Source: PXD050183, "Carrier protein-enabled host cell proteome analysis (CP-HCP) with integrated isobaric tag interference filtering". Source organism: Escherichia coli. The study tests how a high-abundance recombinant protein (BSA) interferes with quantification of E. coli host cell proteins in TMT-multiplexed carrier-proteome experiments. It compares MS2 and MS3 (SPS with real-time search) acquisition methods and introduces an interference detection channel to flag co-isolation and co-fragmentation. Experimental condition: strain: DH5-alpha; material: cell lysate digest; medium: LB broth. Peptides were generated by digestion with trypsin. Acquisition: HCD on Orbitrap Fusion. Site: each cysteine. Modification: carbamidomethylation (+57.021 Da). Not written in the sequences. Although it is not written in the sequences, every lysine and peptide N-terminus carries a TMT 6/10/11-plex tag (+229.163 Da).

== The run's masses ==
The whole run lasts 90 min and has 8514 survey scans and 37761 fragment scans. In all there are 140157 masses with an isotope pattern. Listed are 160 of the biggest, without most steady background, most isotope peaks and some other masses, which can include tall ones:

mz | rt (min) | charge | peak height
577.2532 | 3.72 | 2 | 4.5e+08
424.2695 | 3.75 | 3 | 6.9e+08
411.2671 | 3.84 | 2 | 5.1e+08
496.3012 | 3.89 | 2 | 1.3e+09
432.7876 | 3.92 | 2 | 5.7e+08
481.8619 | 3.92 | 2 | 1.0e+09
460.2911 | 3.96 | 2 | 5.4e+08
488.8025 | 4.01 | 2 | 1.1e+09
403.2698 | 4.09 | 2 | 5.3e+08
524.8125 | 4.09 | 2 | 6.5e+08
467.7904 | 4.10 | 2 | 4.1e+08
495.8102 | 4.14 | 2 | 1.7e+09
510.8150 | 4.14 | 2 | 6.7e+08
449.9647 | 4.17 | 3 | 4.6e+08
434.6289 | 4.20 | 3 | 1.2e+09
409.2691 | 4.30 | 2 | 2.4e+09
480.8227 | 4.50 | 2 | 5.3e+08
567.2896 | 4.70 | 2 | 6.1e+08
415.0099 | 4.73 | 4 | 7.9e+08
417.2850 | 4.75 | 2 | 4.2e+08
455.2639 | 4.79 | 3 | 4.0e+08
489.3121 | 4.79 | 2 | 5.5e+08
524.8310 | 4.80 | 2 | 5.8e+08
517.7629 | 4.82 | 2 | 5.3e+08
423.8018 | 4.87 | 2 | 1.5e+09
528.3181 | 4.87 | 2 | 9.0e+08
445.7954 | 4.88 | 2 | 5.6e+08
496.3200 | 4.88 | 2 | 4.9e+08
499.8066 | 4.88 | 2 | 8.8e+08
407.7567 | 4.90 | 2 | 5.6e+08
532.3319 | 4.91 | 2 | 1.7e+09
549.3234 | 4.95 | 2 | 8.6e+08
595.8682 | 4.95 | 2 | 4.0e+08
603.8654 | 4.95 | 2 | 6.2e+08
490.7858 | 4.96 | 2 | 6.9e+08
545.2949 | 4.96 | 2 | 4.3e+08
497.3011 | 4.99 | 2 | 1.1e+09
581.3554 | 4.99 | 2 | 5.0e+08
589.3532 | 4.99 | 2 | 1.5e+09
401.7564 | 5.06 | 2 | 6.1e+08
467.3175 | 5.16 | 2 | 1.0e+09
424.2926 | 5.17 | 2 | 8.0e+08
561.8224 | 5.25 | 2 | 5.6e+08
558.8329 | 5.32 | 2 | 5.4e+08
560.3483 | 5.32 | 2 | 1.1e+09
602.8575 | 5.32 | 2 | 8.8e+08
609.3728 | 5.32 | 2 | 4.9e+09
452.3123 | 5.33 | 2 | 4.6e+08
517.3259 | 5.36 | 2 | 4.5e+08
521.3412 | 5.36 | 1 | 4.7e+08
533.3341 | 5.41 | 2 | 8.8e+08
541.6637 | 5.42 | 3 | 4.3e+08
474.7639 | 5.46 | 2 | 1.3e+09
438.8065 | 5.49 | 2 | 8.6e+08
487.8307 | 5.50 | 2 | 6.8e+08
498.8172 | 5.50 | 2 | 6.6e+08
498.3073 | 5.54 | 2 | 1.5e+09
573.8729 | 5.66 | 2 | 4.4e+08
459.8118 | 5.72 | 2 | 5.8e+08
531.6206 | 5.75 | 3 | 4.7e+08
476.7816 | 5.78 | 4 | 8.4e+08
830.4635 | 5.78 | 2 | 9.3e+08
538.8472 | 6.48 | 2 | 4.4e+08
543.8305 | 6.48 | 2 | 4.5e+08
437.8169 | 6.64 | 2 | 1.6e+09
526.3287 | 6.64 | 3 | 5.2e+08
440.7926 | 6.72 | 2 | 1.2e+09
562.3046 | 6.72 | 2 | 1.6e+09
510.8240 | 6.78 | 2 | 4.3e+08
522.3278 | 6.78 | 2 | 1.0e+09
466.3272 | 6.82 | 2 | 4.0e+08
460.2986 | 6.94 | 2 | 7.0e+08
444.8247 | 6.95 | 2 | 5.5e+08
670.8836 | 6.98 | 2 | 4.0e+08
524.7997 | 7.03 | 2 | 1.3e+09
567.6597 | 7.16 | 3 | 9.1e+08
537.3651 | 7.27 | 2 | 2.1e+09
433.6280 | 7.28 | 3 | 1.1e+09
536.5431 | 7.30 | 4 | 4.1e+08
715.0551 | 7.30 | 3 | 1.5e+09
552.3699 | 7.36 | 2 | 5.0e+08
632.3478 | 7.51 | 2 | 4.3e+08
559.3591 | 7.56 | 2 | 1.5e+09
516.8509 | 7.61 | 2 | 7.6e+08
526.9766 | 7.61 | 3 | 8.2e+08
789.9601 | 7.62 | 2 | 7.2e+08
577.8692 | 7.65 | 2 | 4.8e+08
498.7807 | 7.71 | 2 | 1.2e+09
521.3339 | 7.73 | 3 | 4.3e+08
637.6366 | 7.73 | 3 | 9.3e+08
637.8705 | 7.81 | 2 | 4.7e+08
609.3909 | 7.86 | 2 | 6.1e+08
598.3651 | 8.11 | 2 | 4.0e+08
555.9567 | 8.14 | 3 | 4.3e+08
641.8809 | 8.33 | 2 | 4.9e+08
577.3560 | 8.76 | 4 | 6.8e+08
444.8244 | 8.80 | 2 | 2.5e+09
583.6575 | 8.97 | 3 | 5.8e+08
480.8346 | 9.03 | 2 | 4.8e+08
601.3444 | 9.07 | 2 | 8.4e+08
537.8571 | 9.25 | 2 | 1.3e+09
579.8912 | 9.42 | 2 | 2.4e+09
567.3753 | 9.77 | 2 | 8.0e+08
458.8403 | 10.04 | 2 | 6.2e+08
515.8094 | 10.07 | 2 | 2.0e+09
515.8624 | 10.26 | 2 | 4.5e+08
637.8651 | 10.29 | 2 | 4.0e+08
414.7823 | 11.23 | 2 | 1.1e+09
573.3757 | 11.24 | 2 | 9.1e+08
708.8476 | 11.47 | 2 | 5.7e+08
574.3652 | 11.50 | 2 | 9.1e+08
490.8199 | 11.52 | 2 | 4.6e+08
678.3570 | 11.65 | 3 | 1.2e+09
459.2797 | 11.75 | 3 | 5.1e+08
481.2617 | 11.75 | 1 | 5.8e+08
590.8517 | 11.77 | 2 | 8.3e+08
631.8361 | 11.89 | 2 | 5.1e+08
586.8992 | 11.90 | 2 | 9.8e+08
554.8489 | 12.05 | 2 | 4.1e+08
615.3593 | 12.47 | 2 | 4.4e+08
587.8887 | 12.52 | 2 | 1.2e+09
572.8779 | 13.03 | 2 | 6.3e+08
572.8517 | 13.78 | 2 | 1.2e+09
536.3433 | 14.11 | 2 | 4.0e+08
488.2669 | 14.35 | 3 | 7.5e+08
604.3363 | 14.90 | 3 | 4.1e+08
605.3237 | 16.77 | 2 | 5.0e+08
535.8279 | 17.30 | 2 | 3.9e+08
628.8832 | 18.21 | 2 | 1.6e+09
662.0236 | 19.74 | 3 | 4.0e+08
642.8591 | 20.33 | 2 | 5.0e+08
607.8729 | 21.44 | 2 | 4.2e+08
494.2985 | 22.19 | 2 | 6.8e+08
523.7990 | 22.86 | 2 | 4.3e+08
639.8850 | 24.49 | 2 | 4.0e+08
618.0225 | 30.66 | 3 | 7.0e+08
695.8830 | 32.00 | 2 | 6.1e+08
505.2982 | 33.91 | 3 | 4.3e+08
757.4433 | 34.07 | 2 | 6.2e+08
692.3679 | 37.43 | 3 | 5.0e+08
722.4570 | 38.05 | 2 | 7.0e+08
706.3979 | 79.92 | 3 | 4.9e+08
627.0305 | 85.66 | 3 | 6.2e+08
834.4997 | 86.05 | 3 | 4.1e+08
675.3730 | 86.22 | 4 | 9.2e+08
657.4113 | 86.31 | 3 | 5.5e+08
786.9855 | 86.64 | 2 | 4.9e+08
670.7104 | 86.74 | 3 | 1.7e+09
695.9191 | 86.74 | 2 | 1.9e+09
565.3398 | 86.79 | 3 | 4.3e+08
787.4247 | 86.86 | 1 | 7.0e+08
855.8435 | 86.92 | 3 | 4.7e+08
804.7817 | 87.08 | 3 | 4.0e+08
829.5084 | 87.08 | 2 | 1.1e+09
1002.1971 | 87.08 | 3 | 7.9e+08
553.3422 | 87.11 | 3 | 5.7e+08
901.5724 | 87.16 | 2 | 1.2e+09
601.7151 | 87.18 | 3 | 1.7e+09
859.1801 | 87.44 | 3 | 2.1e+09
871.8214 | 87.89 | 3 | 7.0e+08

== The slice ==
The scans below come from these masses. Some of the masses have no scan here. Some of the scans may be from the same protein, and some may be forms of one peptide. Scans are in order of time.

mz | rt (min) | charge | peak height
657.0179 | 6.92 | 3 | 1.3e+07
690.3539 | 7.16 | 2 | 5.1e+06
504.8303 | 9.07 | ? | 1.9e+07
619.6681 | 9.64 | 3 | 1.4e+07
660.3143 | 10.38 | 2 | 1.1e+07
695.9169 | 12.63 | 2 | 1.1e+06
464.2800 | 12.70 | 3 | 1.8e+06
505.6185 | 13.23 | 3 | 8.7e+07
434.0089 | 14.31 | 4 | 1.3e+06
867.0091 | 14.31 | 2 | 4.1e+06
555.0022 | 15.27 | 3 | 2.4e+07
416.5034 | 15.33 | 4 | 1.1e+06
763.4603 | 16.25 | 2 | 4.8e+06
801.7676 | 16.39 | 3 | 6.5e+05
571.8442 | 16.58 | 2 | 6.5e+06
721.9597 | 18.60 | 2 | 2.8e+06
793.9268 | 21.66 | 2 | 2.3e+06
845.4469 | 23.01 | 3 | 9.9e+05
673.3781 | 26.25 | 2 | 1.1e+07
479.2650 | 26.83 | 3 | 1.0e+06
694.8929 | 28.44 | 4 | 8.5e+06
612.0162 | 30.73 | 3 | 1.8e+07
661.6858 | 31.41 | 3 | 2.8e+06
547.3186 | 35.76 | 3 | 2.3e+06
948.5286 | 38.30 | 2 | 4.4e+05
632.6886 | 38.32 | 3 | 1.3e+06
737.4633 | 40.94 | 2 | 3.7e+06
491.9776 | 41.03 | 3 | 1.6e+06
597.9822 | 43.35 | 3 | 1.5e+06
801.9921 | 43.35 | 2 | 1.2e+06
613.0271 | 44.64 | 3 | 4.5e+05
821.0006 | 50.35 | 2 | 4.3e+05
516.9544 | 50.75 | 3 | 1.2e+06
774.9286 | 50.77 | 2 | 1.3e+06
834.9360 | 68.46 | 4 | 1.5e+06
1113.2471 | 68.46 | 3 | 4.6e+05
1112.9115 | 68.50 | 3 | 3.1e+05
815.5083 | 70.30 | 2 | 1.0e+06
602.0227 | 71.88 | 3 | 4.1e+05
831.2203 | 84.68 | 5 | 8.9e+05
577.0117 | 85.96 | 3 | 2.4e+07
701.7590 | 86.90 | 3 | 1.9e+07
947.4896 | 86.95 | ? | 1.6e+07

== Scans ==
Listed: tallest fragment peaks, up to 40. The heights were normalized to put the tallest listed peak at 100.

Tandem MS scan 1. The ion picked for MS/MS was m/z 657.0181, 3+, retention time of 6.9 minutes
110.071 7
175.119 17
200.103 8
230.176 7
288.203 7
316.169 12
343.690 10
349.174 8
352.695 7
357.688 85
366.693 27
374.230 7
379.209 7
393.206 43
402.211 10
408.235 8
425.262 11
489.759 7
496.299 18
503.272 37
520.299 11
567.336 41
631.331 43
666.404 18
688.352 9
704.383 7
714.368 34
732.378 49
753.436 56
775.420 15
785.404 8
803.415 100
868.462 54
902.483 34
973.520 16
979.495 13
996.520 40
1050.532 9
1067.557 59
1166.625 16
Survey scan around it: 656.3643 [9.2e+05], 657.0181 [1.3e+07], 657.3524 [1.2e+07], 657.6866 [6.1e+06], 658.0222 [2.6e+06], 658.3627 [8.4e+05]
Peaks accounted for: 175.119 y1 +R; 288.203 y2 +L; 425.262 y3 +H; 496.299 y4 +A; 567.336 y5 +A; 666.404 y6 +V; 753.436 y7 +S; 868.462 y8 +D; 996.520 y9 +Q; 1067.557 y10 +A; 1166.625 y11 +V; 631.331 b4; 732.378 b5 +T; 803.415 b6 +A; 902.483 b7 +V; 973.520 b8 +A; 408.235 y3-17; 979.495 y9-17; 489.759 y9-18^2; 1050.532 y10-17; 714.368 b5-18; 785.404 b6-18; 200.103 internal-AQ; 379.209 internal-VAAH; 110.071 imm. H
Assignment: SGEQTAVAQDSVAAHLR (prob. 0.99)

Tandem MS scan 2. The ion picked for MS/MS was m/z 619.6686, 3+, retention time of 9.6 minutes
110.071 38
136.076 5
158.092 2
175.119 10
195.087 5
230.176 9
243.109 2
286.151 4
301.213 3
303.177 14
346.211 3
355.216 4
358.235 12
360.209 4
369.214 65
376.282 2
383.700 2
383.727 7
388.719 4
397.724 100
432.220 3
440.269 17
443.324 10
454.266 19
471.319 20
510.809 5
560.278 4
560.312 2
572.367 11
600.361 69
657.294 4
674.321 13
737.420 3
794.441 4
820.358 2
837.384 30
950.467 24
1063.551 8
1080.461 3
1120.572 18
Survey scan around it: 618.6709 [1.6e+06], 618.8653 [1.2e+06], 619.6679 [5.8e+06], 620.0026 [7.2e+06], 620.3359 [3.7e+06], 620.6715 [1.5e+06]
Peaks accounted for: 175.119 y1 +R; 303.177 y2 +Q; 432.220 y3 +E; 560.278 y4 +Q; 674.321 y5 +N; 837.384 y6 +Y; 950.467 y7 +L; 1063.551 y8 +L; 1120.572 y9 +G; 358.235 b2 +AG; 471.319 b3 +I; 600.361 b4 +E; 737.420 b5 +H; 369.214 b5^2; 794.441 b6 +G; 397.724 b6^2; 454.266 b7^2 +L; 510.809 b8^2 +L; 158.092 y1-17; 286.151 y2-17; 657.294 y5-17; 820.358 y6-17; 360.209 b5-18^2; 388.719 b6-18^2; 443.324 a3; 195.087 internal-HG; 243.109 internal-NQ; 110.071 imm. H; 136.076 imm. Y
Assignment: AGIEHGLLYNQEQR (prob. 0.99)

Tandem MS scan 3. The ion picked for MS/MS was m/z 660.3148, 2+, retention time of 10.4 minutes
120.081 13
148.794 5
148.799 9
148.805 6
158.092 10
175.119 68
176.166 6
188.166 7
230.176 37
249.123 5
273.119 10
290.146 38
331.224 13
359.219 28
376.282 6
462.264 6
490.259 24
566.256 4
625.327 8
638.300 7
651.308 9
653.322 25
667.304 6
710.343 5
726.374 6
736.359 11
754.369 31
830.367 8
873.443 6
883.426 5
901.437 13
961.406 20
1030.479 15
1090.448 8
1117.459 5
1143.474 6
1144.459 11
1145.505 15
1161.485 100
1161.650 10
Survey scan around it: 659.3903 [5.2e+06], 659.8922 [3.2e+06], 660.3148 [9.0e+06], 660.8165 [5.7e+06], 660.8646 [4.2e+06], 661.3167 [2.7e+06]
Peaks accounted for: 175.119 y1 +R; 290.146 y2 +D; 566.256 y4 +FE; 667.304 y5 +T; 830.367 y6 +Y; 961.406 y7 +M; 359.219 b1 +E; 490.259 b2 +M; 653.322 b3 +Y; 754.369 b4 +T; 901.437 b5 +F; 1030.479 b6 +E; 1145.505 b7 +D; 158.092 y1-17; 273.119 y2-17; 736.359 b4-18; 883.426 b5-18; 331.224 a1; 462.264 a2; 625.327 a3; 726.374 a4; 873.443 a5; 651.308 p-18^2; 249.123 internal-TF; 120.081 imm. F
Assignment: EMYTFEDR (prob. 0.99)

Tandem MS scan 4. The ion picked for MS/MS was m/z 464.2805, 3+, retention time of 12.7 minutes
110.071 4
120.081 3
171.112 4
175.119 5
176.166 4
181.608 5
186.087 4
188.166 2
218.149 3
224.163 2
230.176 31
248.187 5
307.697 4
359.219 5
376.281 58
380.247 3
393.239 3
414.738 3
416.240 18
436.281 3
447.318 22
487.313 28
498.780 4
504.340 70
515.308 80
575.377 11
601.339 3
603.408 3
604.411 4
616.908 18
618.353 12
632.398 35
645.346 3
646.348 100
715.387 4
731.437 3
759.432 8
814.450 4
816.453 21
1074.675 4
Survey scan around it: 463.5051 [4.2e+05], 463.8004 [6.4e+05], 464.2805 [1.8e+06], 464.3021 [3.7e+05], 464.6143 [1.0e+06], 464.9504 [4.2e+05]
Peaks accounted for: 376.281 y1 +K; 447.318 y2 +A; 224.163 y2^2; 504.340 y3 +G; 575.377 y4 +A; 632.398 y5 +G; 359.219 b1 +E; 416.240 b2 +G; 515.308 b3 +V; 646.348 b4 +M; 759.432 b5 +I; 816.453 b6 +G; 487.313 a3; 618.353 a4; 731.437 a5
Assignment: EGVMIGAGAK (prob. 0.99)

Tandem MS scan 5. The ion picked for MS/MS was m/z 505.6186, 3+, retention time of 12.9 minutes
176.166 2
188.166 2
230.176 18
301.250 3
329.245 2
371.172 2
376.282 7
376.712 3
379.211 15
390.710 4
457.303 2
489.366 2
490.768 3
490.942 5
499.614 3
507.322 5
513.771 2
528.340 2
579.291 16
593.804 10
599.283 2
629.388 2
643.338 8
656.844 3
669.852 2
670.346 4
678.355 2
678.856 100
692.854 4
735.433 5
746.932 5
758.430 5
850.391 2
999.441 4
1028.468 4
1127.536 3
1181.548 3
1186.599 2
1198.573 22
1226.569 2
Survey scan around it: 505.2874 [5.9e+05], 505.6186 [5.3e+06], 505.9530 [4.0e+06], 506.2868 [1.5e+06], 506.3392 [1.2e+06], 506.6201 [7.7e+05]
Peaks accounted for: -
Assignment: unknown

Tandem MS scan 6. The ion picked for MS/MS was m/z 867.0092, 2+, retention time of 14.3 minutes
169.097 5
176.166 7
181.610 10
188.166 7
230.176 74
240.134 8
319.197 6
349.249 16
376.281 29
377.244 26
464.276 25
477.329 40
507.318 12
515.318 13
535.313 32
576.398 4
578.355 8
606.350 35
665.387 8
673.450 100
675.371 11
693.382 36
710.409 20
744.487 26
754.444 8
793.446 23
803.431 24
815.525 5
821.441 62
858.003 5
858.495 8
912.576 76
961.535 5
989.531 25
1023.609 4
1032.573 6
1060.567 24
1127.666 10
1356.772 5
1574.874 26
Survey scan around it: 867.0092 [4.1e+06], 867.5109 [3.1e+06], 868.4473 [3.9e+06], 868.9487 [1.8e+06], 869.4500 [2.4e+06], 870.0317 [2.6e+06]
Peaks accounted for: 376.281 y1 +K; 477.329 y2 +T; 576.398 y3 +V; 673.450 y4 +P; 744.487 y5 +A; 815.525 y6 +A; 912.576 y7 +P; 1127.666 y9 +SQ; 1356.772 y12 +SAA; 377.244 b1 +F; 464.276 b2 +S; 535.313 b3 +A; 606.350 b4 +A; 693.382 b5 +S; 821.441 b6 +Q; 989.531 b8 +PA; 1060.567 b9 +A; 1023.609 y8-17; 675.371 b5-18; 803.431 b6-18; 349.249 a1; 507.318 a3; 578.355 a4; 665.387 a5; 793.446 a6; 961.535 a8; 1032.573 a9; 858.003 p-18^2; 858.495 p-17^2; 169.097 internal-PA; 240.134 internal-PAA
Assignment: FSAASQPAAPVTK (prob. 0.99)

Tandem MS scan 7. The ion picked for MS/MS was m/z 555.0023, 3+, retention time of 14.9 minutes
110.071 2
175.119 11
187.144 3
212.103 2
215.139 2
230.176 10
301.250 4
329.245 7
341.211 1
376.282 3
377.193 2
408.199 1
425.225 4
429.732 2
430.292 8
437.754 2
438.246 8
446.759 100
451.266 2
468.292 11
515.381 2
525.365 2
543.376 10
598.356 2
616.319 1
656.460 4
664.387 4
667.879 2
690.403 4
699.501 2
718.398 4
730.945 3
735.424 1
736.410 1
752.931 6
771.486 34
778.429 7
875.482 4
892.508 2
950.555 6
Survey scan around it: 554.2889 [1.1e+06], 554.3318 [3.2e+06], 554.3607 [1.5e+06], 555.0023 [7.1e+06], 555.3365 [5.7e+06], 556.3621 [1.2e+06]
Peaks accounted for: 175.119 y1 +R; 468.292 y4 +PPV; 341.211 y6^2 +GR; 892.508 y8 +PN; 446.759 y8^2; 667.879 y12^2; 329.245 b1 +V; 430.292 b2 +T; 543.376 b3 +I; 656.460 b4 +I; 771.486 b5 +D; 598.356 b9^2; 451.266 y4-17; 664.387 y6-17; 778.429 y7-17; 875.482 y8-17; 438.246 y8-17^2; 525.365 b3-18; 515.381 a3; 187.144 internal-TI-28; 212.103 internal-PN; 215.139 internal-TI; 425.225 internal-PNGR
Assignment: VTIIDPNGRPPVR (prob. 0.99)

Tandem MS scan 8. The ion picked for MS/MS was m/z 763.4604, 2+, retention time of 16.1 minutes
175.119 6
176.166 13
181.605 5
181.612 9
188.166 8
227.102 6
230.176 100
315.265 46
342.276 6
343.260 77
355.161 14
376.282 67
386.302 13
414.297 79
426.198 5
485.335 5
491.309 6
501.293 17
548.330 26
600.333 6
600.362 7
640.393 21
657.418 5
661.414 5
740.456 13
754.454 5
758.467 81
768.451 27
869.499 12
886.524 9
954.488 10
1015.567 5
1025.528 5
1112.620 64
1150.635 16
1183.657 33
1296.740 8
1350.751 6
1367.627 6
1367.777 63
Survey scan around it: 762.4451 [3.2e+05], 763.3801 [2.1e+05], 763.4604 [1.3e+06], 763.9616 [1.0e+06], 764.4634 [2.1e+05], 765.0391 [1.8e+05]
Peaks accounted for: 376.282 y1 +K; 491.309 y2 +D; 548.330 y3 +G; 661.414 y4 +L; 758.467 y5 +P; 886.524 y6 +Q; 1015.567 y7 +E; 1112.620 y8 +P; 1183.657 y9 +A; 343.260 b1 +I; 414.297 b2 +A; 640.393 b4 +PE; 768.451 b5 +Q; 1150.635 b9; 740.456 y5-18; 869.499 y6-17; 315.265 a1; 386.302 a2; 754.454 p-18^2; 227.102 internal-PE
Assignment: IAPEQPLGDK (prob. 0.99)

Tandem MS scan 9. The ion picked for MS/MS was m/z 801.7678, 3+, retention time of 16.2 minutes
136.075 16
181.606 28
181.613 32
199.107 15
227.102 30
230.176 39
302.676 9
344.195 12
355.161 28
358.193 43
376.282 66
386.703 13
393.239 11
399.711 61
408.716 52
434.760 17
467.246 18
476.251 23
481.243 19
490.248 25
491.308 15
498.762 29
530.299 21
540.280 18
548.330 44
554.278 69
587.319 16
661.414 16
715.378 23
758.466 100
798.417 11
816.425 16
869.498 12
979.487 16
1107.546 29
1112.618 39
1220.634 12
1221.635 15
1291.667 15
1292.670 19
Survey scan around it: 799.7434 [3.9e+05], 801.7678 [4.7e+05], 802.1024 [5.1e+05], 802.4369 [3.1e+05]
Against scan 8, this peptide measures about 877.38 Da heavier. Recurring here: scan 8's y1, y2, y3, y4, y5 and y8. Shifted by that mass: that scan's b1 to 1220.634 (b8 here), b2 to 1291.667 (b9 here).
Peaks accounted for: 376.282 y1 +K; 491.308 y2 +D; 548.330 y3 +G; 661.414 y4 +L; 758.466 y5 +P; 1112.618 y8 +PEQ; 393.239 b1 +Y; 530.299 b2 +H; 587.319 b3 +G; 715.378 b4 +Q; 358.193 b4^2; 816.425 b5 +T; 408.716 b5^2; 979.487 b6 +Y; 490.248 b6^2; 1107.546 b7 +Q; 554.278 b7^2; 1220.634 b8 +I; 1291.667 b9 +A; 869.498 y6-17; 434.760 y6-18^2; 798.417 b5-18; 399.711 b5-18^2; 481.243 b6-18^2; 199.107 internal-PE-28; 227.102 internal-PE; 355.161 internal-PEQ; 476.251 internal-YQIA; 136.075 imm. Y; 1221.635 b8 iso1; 1292.670 b9 iso1
Assignment: YHGQTYQIAPEQPLGDK (prob. 0.99)

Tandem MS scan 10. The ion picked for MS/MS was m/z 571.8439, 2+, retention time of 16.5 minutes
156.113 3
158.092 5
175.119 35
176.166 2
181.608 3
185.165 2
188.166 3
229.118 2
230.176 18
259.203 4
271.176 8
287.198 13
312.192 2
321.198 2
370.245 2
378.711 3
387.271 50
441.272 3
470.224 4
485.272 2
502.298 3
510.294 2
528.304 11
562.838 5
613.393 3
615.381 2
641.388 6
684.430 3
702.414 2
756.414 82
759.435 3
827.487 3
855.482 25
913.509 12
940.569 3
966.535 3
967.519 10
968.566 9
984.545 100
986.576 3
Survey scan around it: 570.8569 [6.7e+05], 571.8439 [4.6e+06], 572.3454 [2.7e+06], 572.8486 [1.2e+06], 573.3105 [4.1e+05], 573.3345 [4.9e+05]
Peaks accounted for: 175.119 y1 +R; 387.271 y3 +VL; 502.298 y4 +D; 615.381 y5 +L; 702.414 y6 +S; 759.435 y7 +G; 441.272 b3 +GPG; 528.304 b4 +S; 641.388 b5 +L; 756.414 b6 +D; 855.482 b7 +V; 968.566 b8 +L; 158.092 y1-17; 271.176 y2-17; 370.245 y3-17; 485.272 y4-17; 510.294 b4-18; 613.393 a5; 827.487 a7; 940.569 a8; 562.838 p-18^2; 229.118 internal-LD; 470.224 internal-PGSLD
Assignment: GPGSLDVLR (prob. 0.99)

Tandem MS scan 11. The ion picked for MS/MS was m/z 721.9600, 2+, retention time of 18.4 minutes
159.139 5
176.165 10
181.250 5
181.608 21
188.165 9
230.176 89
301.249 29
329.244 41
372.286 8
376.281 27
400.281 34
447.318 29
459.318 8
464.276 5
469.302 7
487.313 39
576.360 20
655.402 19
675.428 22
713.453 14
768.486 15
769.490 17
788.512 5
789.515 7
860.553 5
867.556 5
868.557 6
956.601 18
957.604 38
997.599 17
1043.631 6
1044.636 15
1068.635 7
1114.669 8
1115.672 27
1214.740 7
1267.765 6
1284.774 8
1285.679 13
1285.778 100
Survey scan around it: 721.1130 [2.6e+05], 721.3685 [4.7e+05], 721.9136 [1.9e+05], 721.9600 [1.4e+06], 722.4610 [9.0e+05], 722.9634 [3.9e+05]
Peaks accounted for: 376.281 y1 +K; 447.318 y2 +A; 576.360 y3 +E; 675.428 y4 +V; 788.512 y5 +I; 956.601 y7 +PA; 1043.631 y8 +S; 1114.669 y9 +A; 329.244 b1 +V; 400.281 b2 +A; 487.313 b3 +S; 655.402 b5 +PA; 768.486 b6 +I; 867.556 b7 +V; 469.302 b3-18; 301.249 a1; 372.286 a2; 459.318 a3; 713.453 p-17^2
Assignment: VASPAIVEAK (prob. 0.99)

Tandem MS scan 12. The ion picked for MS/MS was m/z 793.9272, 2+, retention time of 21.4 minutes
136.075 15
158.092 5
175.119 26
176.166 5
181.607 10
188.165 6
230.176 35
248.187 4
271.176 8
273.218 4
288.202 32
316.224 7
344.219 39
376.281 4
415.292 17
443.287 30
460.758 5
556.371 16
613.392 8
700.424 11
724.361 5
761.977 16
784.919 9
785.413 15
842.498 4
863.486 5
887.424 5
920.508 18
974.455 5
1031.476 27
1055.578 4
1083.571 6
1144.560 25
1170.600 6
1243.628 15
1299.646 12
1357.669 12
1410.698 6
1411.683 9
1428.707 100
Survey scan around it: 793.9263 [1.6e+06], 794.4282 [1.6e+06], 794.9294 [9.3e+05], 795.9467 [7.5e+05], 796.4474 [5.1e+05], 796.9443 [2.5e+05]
Peaks accounted for: 175.119 y1 +R; 288.202 y2 +I; 724.361 y6; 887.424 y7 +Y; 974.455 y8 +S; 1031.476 y9 +G; 1144.560 y10 +L; 1243.628 y11 +V; 344.219 b1 +N; 443.287 b2 +V; 556.371 b3 +L; 613.392 b4 +G; 700.424 b5 +S; 863.486 b6 +Y; 920.508 b7 +G; 1083.571 b8 +Y; 1170.600 b9 +S; 1299.646 b10 +E; 158.092 y1-17; 271.176 y2-17; 316.224 a1; 415.292 a2; 1055.578 a8; 784.919 p-18^2; 785.413 p-17^2; 136.075 imm. Y
Assignment: NVLGSYGYSEIR (prob. 0.99)

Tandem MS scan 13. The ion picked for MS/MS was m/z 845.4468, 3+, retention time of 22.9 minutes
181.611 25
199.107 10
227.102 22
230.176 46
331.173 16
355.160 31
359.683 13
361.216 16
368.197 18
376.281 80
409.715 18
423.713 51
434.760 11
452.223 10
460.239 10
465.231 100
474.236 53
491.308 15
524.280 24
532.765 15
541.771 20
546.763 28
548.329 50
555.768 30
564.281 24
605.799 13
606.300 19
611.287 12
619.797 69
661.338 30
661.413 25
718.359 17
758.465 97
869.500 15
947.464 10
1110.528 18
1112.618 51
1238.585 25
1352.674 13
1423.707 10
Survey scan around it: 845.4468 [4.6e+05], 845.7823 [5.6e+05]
Relative to scan 9, the neutral mass is about 131.04 Da heavier. Shared peaks include that scan's y1, y2, y3, y4, y5 and y8. Moved by the same mass, divided by the ion's charge: scan 9's b1 to 524.280 (b2 here), b2 to 661.338 (b3 here), b3 to 718.359 (b4 here), b4^2 to 423.713 (b5^2 here), b5 to 947.464 (b6 here).
Peaks accounted for: 376.281 y1 +K; 491.308 y2 +D; 548.329 y3 +G; 661.413 y4 +L; 758.465 y5 +P; 1112.618 y8 +PEQ; 361.216 b1 +M; 524.280 b2 +Y; 661.338 b3 +H; 331.173 b3^2; 718.359 b4 +G; 359.683 b4^2; 423.713 b5^2 +Q; 947.464 b6 +T; 474.236 b6^2; 1110.528 b7 +Y; 555.768 b7^2; 1238.585 b8 +Q; 619.797 b8^2; 869.500 y6-17; 434.760 y6-18^2; 465.231 b6-18^2; 546.763 b7-18^2; 611.287 b8-17^2; 199.107 internal-PE-28; 227.102 internal-PE; 355.160 internal-PEQ
Assignment: MYHGQTYQIAPEQPLGDK (prob. 0.99)

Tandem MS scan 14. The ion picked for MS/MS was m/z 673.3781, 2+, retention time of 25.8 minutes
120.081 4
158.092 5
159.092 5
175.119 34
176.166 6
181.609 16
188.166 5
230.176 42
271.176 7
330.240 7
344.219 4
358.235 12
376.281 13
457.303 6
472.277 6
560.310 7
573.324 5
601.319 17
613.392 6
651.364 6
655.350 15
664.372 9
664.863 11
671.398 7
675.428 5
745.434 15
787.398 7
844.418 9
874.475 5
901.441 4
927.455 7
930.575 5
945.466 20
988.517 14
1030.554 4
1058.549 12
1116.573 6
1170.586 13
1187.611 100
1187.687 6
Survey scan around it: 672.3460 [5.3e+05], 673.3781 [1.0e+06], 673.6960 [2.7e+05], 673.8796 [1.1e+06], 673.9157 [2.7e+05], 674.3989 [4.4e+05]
Peaks accounted for: 175.119 y1 +R; 745.434 y6; 874.475 y7 +E; 988.517 y8 +N; 358.235 b1 +Q; 472.277 b2 +N; 601.319 b3 +E; 787.398 b4 +W; 844.418 b5 +G; 945.466 b6 +T; 1058.549 b7 +L; 158.092 y1-17; 271.176 y2-17; 927.455 b6-18; 330.240 a1; 573.324 a3; 1030.554 a7; 664.372 p-18^2; 664.863 p-17^2; 159.092 imm. W
Assignment: QNEWGTLLR (prob. 0.99)

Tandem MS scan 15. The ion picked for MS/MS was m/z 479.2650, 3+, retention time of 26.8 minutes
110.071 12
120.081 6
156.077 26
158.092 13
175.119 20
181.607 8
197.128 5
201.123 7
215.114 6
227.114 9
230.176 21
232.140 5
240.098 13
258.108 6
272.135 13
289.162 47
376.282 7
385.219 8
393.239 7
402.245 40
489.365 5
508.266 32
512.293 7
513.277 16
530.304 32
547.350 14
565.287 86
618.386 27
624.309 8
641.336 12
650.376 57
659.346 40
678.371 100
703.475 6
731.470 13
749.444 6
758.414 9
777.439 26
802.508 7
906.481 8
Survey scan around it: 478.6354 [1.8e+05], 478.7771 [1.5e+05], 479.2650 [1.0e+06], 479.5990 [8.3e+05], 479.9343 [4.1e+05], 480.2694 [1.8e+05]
Peaks accounted for: 175.119 y1 +R; 232.140 y2 +G; 289.162 y3 +G; 402.245 y4 +L; 530.304 y5 +Q; 659.346 y6 +E; 758.414 y7 +V; 678.371 b4; 777.439 b5 +V; 906.481 b6 +E; 158.092 y1-17; 215.114 y2-17; 272.135 y3-17; 385.219 y4-17; 513.277 y5-17; 641.336 y6-18; 749.444 a5; 240.098 internal-EQ-18; 258.108 internal-EQ
Assignment: YDGLVEQLGGR (prob. 0.99)

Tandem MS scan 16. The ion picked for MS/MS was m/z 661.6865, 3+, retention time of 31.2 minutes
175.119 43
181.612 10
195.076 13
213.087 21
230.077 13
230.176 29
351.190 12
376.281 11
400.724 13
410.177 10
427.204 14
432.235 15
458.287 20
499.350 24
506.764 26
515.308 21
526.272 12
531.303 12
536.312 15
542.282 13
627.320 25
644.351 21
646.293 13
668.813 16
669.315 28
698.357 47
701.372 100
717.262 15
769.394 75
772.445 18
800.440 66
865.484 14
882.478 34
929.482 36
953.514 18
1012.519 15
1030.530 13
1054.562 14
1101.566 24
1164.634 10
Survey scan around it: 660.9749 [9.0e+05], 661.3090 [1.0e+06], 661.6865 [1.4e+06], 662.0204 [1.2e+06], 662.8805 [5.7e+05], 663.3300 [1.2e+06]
Peaks accounted for: 175.119 y1 +R; 427.204 y3 +HD; 526.272 y4 +V; 627.320 y5 +T; 698.357 y6 +A; 769.394 y7 +A; 882.478 y8 +L; 953.514 y9 +A; 1054.562 y10 +T; 644.351 b4; 701.372 b5 +G; 800.440 b6 +V; 929.482 b7 +E; 1030.530 b8 +T; 1101.566 b9 +A; 410.177 y3-17; 1012.519 b8-18
Assignment: VGEEGVETALAATVHDR (prob. 0.99)

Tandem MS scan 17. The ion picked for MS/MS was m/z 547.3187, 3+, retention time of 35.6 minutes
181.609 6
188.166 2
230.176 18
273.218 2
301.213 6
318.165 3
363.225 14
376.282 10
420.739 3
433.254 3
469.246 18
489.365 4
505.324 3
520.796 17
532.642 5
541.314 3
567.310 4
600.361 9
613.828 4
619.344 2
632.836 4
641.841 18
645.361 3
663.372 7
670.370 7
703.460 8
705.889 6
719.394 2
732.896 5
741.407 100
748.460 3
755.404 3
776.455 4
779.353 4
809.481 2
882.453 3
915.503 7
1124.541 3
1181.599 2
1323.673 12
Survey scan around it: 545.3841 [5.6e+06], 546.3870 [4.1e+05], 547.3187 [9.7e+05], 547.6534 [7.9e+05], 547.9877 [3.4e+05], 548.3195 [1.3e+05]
Peaks accounted for: 376.282 y1 +K; 505.324 y2 +E; 703.460 y4 +VV; 420.739 y5^2 +D[Cation:Na]; 520.796 y7^2 +VT; 613.828 y9^2 +GE; 670.370 y10^2 +I; 301.213 b1 +A; 600.361 b4 +IGE; 273.218 a1; 541.314 p-18^3
Assignment: AIGEVTDVVEK + a sodium ion in place of a proton (+21.982 Da) (site open) (prob. 0.90)

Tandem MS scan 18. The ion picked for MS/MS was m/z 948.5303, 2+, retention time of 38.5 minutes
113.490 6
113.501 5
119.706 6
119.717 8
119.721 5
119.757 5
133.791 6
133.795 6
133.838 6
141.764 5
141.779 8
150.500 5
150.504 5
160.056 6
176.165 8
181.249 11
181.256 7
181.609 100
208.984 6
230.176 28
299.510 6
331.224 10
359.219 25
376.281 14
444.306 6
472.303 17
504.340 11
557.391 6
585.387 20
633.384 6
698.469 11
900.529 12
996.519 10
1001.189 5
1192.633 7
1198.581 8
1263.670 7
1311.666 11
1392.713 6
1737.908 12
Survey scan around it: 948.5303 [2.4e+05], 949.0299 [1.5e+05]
Peaks accounted for: 376.281 y1 +K; 504.340 y2 +Q; 633.384 y3 +E; 996.519 y6 +EYA; 1198.581 y8 +SD; 1311.666 y9 +L; 359.219 b1 +E; 472.303 b2 +L; 585.387 b3 +L; 698.469 b4 +L; 900.529 b6 +SD; 1192.633 b8 +EY; 1263.670 b9 +A; 1392.713 b10 +E; 331.224 a1; 444.306 a2; 557.391 a3
Assignment: ELLLSDEYAEQK (prob. 0.99)

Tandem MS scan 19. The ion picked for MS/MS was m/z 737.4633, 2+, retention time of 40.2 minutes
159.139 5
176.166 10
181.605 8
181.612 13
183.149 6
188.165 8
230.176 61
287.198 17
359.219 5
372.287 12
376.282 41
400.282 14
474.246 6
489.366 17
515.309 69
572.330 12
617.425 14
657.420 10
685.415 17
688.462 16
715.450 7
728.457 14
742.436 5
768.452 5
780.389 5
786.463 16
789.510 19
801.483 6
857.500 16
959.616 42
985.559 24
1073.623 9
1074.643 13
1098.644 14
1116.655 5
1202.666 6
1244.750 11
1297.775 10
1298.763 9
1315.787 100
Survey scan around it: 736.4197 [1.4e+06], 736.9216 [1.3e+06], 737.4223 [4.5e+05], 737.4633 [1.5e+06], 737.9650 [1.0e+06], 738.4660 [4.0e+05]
Peaks accounted for: 376.282 y1 +K; 489.366 y2 +L; 617.425 y3 +Q; 688.462 y4 +A; 789.510 y5 +T; 959.616 y7 +GL; 1074.643 y8 +D; 287.198 b1 +G; 400.282 b2 +I; 515.309 b3 +D; 572.330 b4 +G; 685.415 b5 +L; 786.463 b6 +T; 857.500 b7 +A; 985.559 b8 +Q; 1098.644 b9 +L; 768.452 b6-18; 372.287 a2; 657.420 a5; 728.457 p-18^2
Assignment: GIDGLTAQLK (prob. 0.99)

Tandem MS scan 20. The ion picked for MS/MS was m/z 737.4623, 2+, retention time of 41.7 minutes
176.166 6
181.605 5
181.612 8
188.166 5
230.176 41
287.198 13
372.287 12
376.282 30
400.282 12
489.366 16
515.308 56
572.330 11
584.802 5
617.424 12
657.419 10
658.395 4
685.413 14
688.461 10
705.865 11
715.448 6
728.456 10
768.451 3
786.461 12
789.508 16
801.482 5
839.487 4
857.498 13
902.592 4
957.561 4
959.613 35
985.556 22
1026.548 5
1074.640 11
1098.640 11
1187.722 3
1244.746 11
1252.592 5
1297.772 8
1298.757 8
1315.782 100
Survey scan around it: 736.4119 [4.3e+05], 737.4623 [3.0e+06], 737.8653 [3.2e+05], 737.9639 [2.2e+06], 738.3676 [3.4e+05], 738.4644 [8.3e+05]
Same precursor as scan 19, but 2 min later. The peaks in common include that scan's b9, y1, y2, y3, y4, y5, y7 and y8.
Peaks accounted for: 376.282 y1 +K; 489.366 y2 +L; 617.424 y3 +Q; 688.461 y4 +A; 789.508 y5 +T; 902.592 y6 +L; 959.613 y7 +G; 1074.640 y8 +D; 1187.722 y9 +I; 287.198 b1 +G; 400.282 b2 +I; 515.308 b3 +D; 572.330 b4 +G; 685.413 b5 +L; 786.461 b6 +T; 857.498 b7 +A; 985.556 b8 +Q; 1098.640 b9 +L; 768.451 b6-18; 839.487 b7-18; 372.287 a2; 657.419 a5; 957.561 a8; 728.456 p-18^2
Assignment: GIDGLTAQLK (prob. 0.99)

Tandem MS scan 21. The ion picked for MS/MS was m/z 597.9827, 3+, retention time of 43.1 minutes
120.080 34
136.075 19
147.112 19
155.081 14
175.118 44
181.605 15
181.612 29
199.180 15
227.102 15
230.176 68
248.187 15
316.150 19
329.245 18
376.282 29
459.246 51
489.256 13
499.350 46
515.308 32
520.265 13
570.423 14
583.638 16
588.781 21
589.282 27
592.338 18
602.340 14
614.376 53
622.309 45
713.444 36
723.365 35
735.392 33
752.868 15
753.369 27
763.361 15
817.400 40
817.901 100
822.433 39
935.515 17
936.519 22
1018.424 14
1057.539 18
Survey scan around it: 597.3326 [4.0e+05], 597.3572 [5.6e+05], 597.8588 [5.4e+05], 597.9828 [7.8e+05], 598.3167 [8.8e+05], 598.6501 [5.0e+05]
Peaks accounted for: 175.118 y1 +R; 489.256 y3 +WQ; 602.340 y4 +I; 1057.539 y9; 459.246 b2 +ND; 622.309 b3 +Y; 735.392 b4 +L; 520.265 y9-18^2; 136.075 imm. Y
Assignment: NDYLPGETAIWQR (prob. 0.99)

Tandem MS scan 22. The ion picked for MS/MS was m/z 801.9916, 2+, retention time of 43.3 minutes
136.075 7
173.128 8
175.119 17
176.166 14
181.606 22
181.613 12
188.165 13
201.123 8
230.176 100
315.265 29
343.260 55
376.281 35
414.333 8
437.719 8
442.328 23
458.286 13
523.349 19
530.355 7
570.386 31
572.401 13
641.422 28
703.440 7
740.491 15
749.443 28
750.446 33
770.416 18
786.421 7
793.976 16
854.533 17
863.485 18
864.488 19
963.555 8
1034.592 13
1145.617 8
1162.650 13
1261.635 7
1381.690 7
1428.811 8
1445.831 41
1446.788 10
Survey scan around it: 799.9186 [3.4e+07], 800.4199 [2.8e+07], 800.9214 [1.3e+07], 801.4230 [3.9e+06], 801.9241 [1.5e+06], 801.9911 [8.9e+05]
Peaks accounted for: 376.281 y1 +K; 523.349 y2 +F; 749.443 y4 +PE; 863.485 y5 +N; 343.260 b1 +L; 442.328 b2 +V; 570.386 b3 +Q; 641.422 b4 +A; 740.491 b5 +V; 854.533 b6 +N; 315.265 a1; 414.333 a2; 864.488 y5 iso1
Assignment: LVQAVNPEFK (prob. 0.99)

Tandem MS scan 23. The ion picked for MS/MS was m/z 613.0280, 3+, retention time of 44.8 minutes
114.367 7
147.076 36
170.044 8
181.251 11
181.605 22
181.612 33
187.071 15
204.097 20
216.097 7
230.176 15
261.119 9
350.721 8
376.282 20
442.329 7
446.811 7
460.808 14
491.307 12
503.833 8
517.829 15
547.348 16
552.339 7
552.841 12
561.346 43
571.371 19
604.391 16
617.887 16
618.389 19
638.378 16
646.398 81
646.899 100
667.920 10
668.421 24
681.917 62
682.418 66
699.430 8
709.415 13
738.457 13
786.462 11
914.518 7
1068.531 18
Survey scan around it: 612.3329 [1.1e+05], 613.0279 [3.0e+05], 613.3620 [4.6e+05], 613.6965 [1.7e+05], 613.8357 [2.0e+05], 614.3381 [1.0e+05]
Peaks accounted for: 376.282 y1 +K; 491.307 y2 +D; 638.378 y3 +F; 709.415 y4 +A; 442.329 b2 +IV; 571.371 b3 +E; 699.430 b4 +Q; 786.462 b5 +S; 914.518 b6 +Q
Assignment: IVEQSQITAFDK (prob. 0.90)

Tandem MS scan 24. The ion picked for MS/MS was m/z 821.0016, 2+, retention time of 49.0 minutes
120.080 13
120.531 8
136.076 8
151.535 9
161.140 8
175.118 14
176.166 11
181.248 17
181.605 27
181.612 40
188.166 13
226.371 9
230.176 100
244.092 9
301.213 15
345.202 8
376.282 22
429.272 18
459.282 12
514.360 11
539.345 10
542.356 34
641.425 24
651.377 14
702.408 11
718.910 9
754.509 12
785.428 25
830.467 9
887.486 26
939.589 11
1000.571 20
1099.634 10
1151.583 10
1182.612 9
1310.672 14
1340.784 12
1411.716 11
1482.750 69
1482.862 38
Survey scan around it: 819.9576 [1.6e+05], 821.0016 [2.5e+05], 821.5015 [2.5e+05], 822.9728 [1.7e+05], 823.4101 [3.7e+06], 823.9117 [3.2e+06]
Peaks accounted for: 376.282 y1 +K; 539.345 y2 +Y; 702.408 y3 +Y; 830.467 y4 +Q; 887.486 y5 +G; 1000.571 y6 +L; 1099.634 y7 +V; 1340.784 y10 +GAL; 301.213 b1 +A; 429.272 b3 +GA; 542.356 b4 +L; 641.425 b5 +V; 754.509 b6 +L; 939.589 b8 +GQ; 514.360 a4; 136.076 imm. Y
Assignment: AGALVLGQYYK (prob. 0.99)

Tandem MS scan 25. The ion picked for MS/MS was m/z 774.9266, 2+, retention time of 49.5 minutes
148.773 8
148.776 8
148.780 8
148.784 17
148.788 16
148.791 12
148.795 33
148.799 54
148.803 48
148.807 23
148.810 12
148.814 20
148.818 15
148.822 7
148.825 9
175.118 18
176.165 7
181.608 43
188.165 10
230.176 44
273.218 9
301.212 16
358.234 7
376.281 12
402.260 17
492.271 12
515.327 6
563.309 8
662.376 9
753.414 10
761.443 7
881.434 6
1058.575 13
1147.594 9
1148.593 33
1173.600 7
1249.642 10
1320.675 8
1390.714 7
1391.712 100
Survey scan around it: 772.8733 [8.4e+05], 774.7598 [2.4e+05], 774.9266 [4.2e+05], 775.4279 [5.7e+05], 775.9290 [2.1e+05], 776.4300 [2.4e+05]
Peaks accounted for: 175.118 y1 +R; 1147.594 y11; 301.212 b1 +A; 402.260 b2 +T; 273.218 a1
Assignment: ATPAVGFAMGLER (prob. 0.90)

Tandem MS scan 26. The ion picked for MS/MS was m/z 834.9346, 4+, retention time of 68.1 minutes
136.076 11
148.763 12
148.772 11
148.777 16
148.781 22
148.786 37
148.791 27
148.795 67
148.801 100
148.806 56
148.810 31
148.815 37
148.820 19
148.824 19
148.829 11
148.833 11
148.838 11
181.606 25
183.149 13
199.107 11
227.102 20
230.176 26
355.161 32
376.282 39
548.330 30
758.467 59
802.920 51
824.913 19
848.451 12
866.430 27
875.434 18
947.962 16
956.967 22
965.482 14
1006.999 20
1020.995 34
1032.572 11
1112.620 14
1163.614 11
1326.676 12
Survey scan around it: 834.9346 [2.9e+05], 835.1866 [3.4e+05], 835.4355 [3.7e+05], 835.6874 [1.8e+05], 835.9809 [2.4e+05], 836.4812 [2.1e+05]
Relative to scan 13, this peptide measures about 802.39 Da heavier. Shared peaks include that scan's y1, y3, y5 and y8. Shifted by that mass, divided by the ion's charge: that scan's b1 to 1163.614 (b9 here), b2 to 1326.676 (b10 here), b5^2 to 824.913 (b13^2 here), b6^2 to 875.434 (b14^2 here), b7^2 to 956.967 (b15^2 here).
Peaks accounted for: 376.282 y1 +K; 548.330 y3 +GD; 758.467 y5 +PL; 1112.620 y8 +PEQ; 848.451 b6; 1032.572 b8 +LA; 1163.614 b9 +M; 1326.676 b10 +Y; 824.913 b13^2 +HGQ; 875.434 b14^2 +T; 956.967 b15^2 +Y; 1020.995 b16^2 +Q; 866.430 b14-18^2; 947.962 b15-18^2; 355.161 internal-PEQ; 136.076 imm. Y
Assignment: QAYGQALAMYHGQTYQIAPEQPLGDK (prob. 0.90)

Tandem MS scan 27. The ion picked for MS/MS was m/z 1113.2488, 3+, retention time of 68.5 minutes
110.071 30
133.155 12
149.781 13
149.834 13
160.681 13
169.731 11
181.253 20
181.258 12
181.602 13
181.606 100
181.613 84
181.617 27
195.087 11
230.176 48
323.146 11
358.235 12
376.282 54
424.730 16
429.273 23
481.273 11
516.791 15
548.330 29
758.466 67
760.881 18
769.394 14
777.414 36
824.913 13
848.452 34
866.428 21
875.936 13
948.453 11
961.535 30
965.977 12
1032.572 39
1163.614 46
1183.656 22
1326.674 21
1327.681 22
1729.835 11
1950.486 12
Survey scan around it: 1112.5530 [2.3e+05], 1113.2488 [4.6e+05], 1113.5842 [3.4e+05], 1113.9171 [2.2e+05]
Peaks accounted for: 376.282 y1 +K; 548.330 y3 +GD; 758.466 y5 +PL; 1183.656 y9; 358.235 b1 +Q; 429.273 b2 +A; 777.414 b5 +YGQ; 848.452 b6 +A; 961.535 b7 +L; 1032.572 b8 +A; 1163.614 b9 +M; 1326.674 b10 +Y; 760.881 b12^2 +HG; 824.913 b13^2 +Q; 866.428 b14-18^2; 948.453 b15-17^2; 195.087 internal-HG; 323.146 internal-HGQ; 110.071 imm. H; 1327.681 b10 iso1
Assignment: QAYGQALAMYHGQTYQIAPEQPLGDK picked at isotope +1 (prob. 0.95)

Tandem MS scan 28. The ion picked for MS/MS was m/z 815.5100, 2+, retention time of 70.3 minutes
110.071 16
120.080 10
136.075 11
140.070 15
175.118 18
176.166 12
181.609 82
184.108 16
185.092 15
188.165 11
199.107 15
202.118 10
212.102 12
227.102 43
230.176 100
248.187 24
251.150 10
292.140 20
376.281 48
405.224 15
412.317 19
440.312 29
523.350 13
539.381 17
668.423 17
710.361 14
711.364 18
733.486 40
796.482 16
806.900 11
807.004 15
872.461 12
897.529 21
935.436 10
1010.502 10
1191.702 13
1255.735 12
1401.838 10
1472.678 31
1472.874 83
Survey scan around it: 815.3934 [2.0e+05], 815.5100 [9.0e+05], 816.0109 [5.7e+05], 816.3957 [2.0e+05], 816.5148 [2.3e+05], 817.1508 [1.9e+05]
Peaks accounted for: 376.281 y1 +K; 523.350 y2 +F; 733.486 y4 +PL; 440.312 b2 +PI; 539.381 b3 +V; 668.423 b4 +E; 796.482 b5 +Q; 897.529 b6 +T; 412.317 a2; 807.004 p-17^2; 120.080 imm. F
Assignment: PIVEQTPLFK (prob. 0.99)

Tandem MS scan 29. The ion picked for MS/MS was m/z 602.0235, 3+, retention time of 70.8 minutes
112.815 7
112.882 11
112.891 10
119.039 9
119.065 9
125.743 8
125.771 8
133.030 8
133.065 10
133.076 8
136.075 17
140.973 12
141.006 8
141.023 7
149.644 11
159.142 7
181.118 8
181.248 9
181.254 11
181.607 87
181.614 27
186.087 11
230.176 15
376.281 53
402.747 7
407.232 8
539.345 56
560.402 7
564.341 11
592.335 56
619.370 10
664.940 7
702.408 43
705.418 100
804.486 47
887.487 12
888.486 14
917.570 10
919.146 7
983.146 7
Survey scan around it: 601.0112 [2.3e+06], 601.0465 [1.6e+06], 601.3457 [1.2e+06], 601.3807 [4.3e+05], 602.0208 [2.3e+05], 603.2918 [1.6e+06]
Relative to scan 24, this peptide measures about 163.06 Da heavier. The peaks in common include scan 24's y1, y2, y3 and y5. Shifted by that mass: scan 24's b3 to 592.335 (b4 here), b4 to 705.418 (b5 here), b5 to 804.486 (b6 here), b6 to 917.570 (b7 here).
Peaks accounted for: 376.281 y1 +K; 539.345 y2 +Y; 702.408 y3 +Y; 887.487 y5 +GQ; 592.335 b4; 705.418 b5 +L; 804.486 b6 +V; 917.570 b7 +L; 564.341 a4; 186.087 internal-GQ; 136.075 imm. Y; 888.486 y5 iso1
Assignment: YAGALVLGQYYK (prob. 0.99)

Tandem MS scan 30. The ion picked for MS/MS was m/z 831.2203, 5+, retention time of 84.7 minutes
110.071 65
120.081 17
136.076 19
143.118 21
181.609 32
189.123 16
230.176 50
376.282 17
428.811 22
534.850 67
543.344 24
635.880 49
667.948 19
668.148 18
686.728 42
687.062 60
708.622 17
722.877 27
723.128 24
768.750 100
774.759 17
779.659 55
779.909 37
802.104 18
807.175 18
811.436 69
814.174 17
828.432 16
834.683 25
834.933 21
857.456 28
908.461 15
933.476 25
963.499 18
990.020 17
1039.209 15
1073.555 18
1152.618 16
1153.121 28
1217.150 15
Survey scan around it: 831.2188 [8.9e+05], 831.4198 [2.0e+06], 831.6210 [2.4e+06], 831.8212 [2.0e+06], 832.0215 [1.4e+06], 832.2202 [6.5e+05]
Peaks accounted for: 189.123 y2 +GI; 428.811 b4^2; 534.850 b6^2 +PD; 635.880 b8^2 +SD; 543.344 b9^3 +K; 686.728 b13^3; 1152.618 b15^2 +MD; 768.750 b15^3; 811.436 b16^3 +Q; 110.071 imm. H; 120.081 imm. F; 136.076 imm. Y; 687.062 b13^3 iso1; 1153.121 b15^2 iso1
Assignment: IVGKPDSDKPSMDMDQHFNGINHTFEYGDGI (prob. 0.90)

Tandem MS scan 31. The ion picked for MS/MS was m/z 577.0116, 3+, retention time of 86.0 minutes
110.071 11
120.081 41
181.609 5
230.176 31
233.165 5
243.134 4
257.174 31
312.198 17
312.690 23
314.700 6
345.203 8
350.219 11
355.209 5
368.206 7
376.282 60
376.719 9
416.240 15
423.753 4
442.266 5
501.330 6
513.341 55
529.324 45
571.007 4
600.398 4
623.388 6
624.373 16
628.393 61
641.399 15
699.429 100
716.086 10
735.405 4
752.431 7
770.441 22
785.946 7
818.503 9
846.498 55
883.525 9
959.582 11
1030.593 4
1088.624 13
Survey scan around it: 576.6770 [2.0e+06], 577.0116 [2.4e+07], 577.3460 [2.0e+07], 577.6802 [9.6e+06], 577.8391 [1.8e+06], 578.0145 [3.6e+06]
Peaks accounted for: 376.282 y1 +K; 513.341 y2 +H; 257.174 y2^2; 641.399 y3 +Q; 770.441 y4 +E; 883.525 y5 +L; 442.266 y5^2; 1030.593 y6 +F; 345.203 b1 +D; 416.240 b2 +A; 529.324 b3 +L; 628.393 b4 +V; 699.429 b5 +A; 846.498 b6 +F; 959.582 b7 +L; 1088.624 b8 +E; 623.388 y3-18; 624.373 y3-17; 312.690 y3-17^2; 752.431 y4-18; 376.719 y4-18^2; 501.330 a3; 600.398 a4; 818.503 a6; 571.007 p-18^3; 243.134 internal-LE; 110.071 imm. H; 120.081 imm. F
Assignment: DALVAFLEQHK (prob. 0.99)

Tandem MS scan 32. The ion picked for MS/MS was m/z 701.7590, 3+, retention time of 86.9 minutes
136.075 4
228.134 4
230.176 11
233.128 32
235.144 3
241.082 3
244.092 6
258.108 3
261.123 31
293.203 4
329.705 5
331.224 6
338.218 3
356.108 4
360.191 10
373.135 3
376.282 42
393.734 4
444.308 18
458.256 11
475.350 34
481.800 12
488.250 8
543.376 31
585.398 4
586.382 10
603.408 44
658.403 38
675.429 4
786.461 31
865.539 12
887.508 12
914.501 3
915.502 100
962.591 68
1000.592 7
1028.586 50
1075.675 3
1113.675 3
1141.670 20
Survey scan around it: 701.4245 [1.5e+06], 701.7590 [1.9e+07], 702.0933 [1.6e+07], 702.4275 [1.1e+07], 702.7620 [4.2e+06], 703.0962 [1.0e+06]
Peaks accounted for: 376.282 y1 +K; 475.350 y2 +V; 603.408 y3 +Q; 865.539 y5 +YV; 962.591 y6 +P; 481.800 y6^2; 1075.675 y7 +L; 331.224 b1 +T; 444.308 b2 +I; 543.376 b3 +V; 658.403 b4 +D; 786.461 b5 +Q; 915.502 b6 +E; 1028.586 b7 +L; 1141.670 b8 +L; 585.398 y3-18; 586.382 y3-17; 887.508 a6; 1000.592 a7; 1113.675 a8; 228.134 internal-VQ; 233.128 internal-PY-28; 244.092 internal-DQ; 258.108 internal-QE; 261.123 internal-PY; 360.191 internal-PYV; 373.135 internal-DQE; 488.250 internal-PYVQ; 136.075 imm. Y
Assignment: TIVDQELLPYVQVK (prob. 0.99)

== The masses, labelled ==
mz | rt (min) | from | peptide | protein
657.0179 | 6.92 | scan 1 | SGEQTAVAQDSVAAHLR | hisS
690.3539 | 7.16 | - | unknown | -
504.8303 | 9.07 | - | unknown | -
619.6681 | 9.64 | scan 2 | AGIEHGLLYNQEQR | hisS
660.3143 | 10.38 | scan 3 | EMYTFEDR | hisS
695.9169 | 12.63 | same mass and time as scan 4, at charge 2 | EGVMIGAGAK | cysE
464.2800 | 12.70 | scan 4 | EGVMIGAGAK | cysE
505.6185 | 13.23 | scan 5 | unknown | -
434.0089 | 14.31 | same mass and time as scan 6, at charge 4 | FSAASQPAAPVTK | seqA
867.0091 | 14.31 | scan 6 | FSAASQPAAPVTK | seqA
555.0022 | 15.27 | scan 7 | VTIIDPNGRPPVR | mlaC
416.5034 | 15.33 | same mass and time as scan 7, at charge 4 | VTIIDPNGRPPVR | mlaC
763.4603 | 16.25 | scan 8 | IAPEQPLGDK | mlaC
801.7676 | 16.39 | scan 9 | YHGQTYQIAPEQPLGDK | mlaC
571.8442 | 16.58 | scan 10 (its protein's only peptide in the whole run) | GPGSLDVLR | apaH (rests on one peptide)
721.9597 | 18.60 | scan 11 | VASPAIVEAK | seqA
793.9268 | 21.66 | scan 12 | NVLGSYGYSEIR | hisS
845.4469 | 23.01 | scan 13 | MYHGQTYQIAPEQPLGDK | mlaC
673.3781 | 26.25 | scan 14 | QNEWGTLLR | mlaC
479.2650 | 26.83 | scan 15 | YDGLVEQLGGR | hisS
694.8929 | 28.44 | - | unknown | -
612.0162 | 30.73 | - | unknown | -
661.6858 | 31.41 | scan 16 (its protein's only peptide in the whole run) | VGEEGVETALAATVHDR | hisI (rests on one peptide)
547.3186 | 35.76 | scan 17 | AIGEVTDVVEK with a sodium ion in place of a proton (+21.982 Da); the site is not settled | hisS
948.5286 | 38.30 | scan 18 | ELLLSDEYAEQK | seqA
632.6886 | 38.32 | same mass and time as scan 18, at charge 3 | ELLLSDEYAEQK | seqA
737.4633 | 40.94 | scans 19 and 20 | GIDGLTAQLK | mlaC
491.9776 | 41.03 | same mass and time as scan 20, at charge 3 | GIDGLTAQLK | mlaC
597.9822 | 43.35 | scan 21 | NDYLPGETAIWQR | hisS
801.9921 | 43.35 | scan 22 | LVQAVNPEFK | hisS
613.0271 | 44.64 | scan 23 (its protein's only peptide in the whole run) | IVEQSQITAFDK | yibA (rests on one peptide)
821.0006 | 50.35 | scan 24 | AGALVLGQYYK | mlaC
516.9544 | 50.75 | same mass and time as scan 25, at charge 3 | ATPAVGFAMGLER | hisS
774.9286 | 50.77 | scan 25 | ATPAVGFAMGLER | hisS
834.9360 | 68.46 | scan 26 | QAYGQALAMYHGQTYQIAPEQPLGDK | mlaC
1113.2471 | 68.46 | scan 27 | QAYGQALAMYHGQTYQIAPEQPLGDK picked at isotope +1 | mlaC
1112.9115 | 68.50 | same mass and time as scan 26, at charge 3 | QAYGQALAMYHGQTYQIAPEQPLGDK | mlaC
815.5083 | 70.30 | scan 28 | PIVEQTPLFK | hisS
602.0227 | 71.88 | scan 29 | YAGALVLGQYYK | mlaC
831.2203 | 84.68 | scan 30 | IVGKPDSDKPSMDMDQHFNGINHTFEYGDGI | cysE
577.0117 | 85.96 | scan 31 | DALVAFLEQHK | hisS
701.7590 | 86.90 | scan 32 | TIVDQELLPYVQVK | mlaC
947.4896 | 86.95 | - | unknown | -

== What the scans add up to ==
- Scans 1, 2, 3, 12, 15, 17, 21, 22, 25, 28 and 31: 11 peptides of Histidine--tRNA ligase (hisS, P60908). These scans cover residues 12-24, 31-42, 44-53, 55-73, 91-104, 179-189, 288-311, 315-324 and 404-420 of its 424 residues.
- Scans 4 and 30: 2 peptides of Serine acetyltransferase (cysE, P0A9D6). These scans cover residues 198-207 and 243-273 of its 273 residues.
- Scans 6, 11 and 18: 3 peptides of Negative modulator of initiation of replication (seqA, P0AFY8). These scans cover residues 35-47, 51-60 and 74-85 of its 181 residues.
- Scans 7, 8, 9, 13, 14, 19, 20, 24, 26, 27, 29 and 32: 10 peptides of Intermembrane phospholipid transport system binding protein MlaC (mlaC, P0ADV7). These scans cover residues 58-83, 103-128, 135-147, 178-186 and 189-198 of its 211 residues.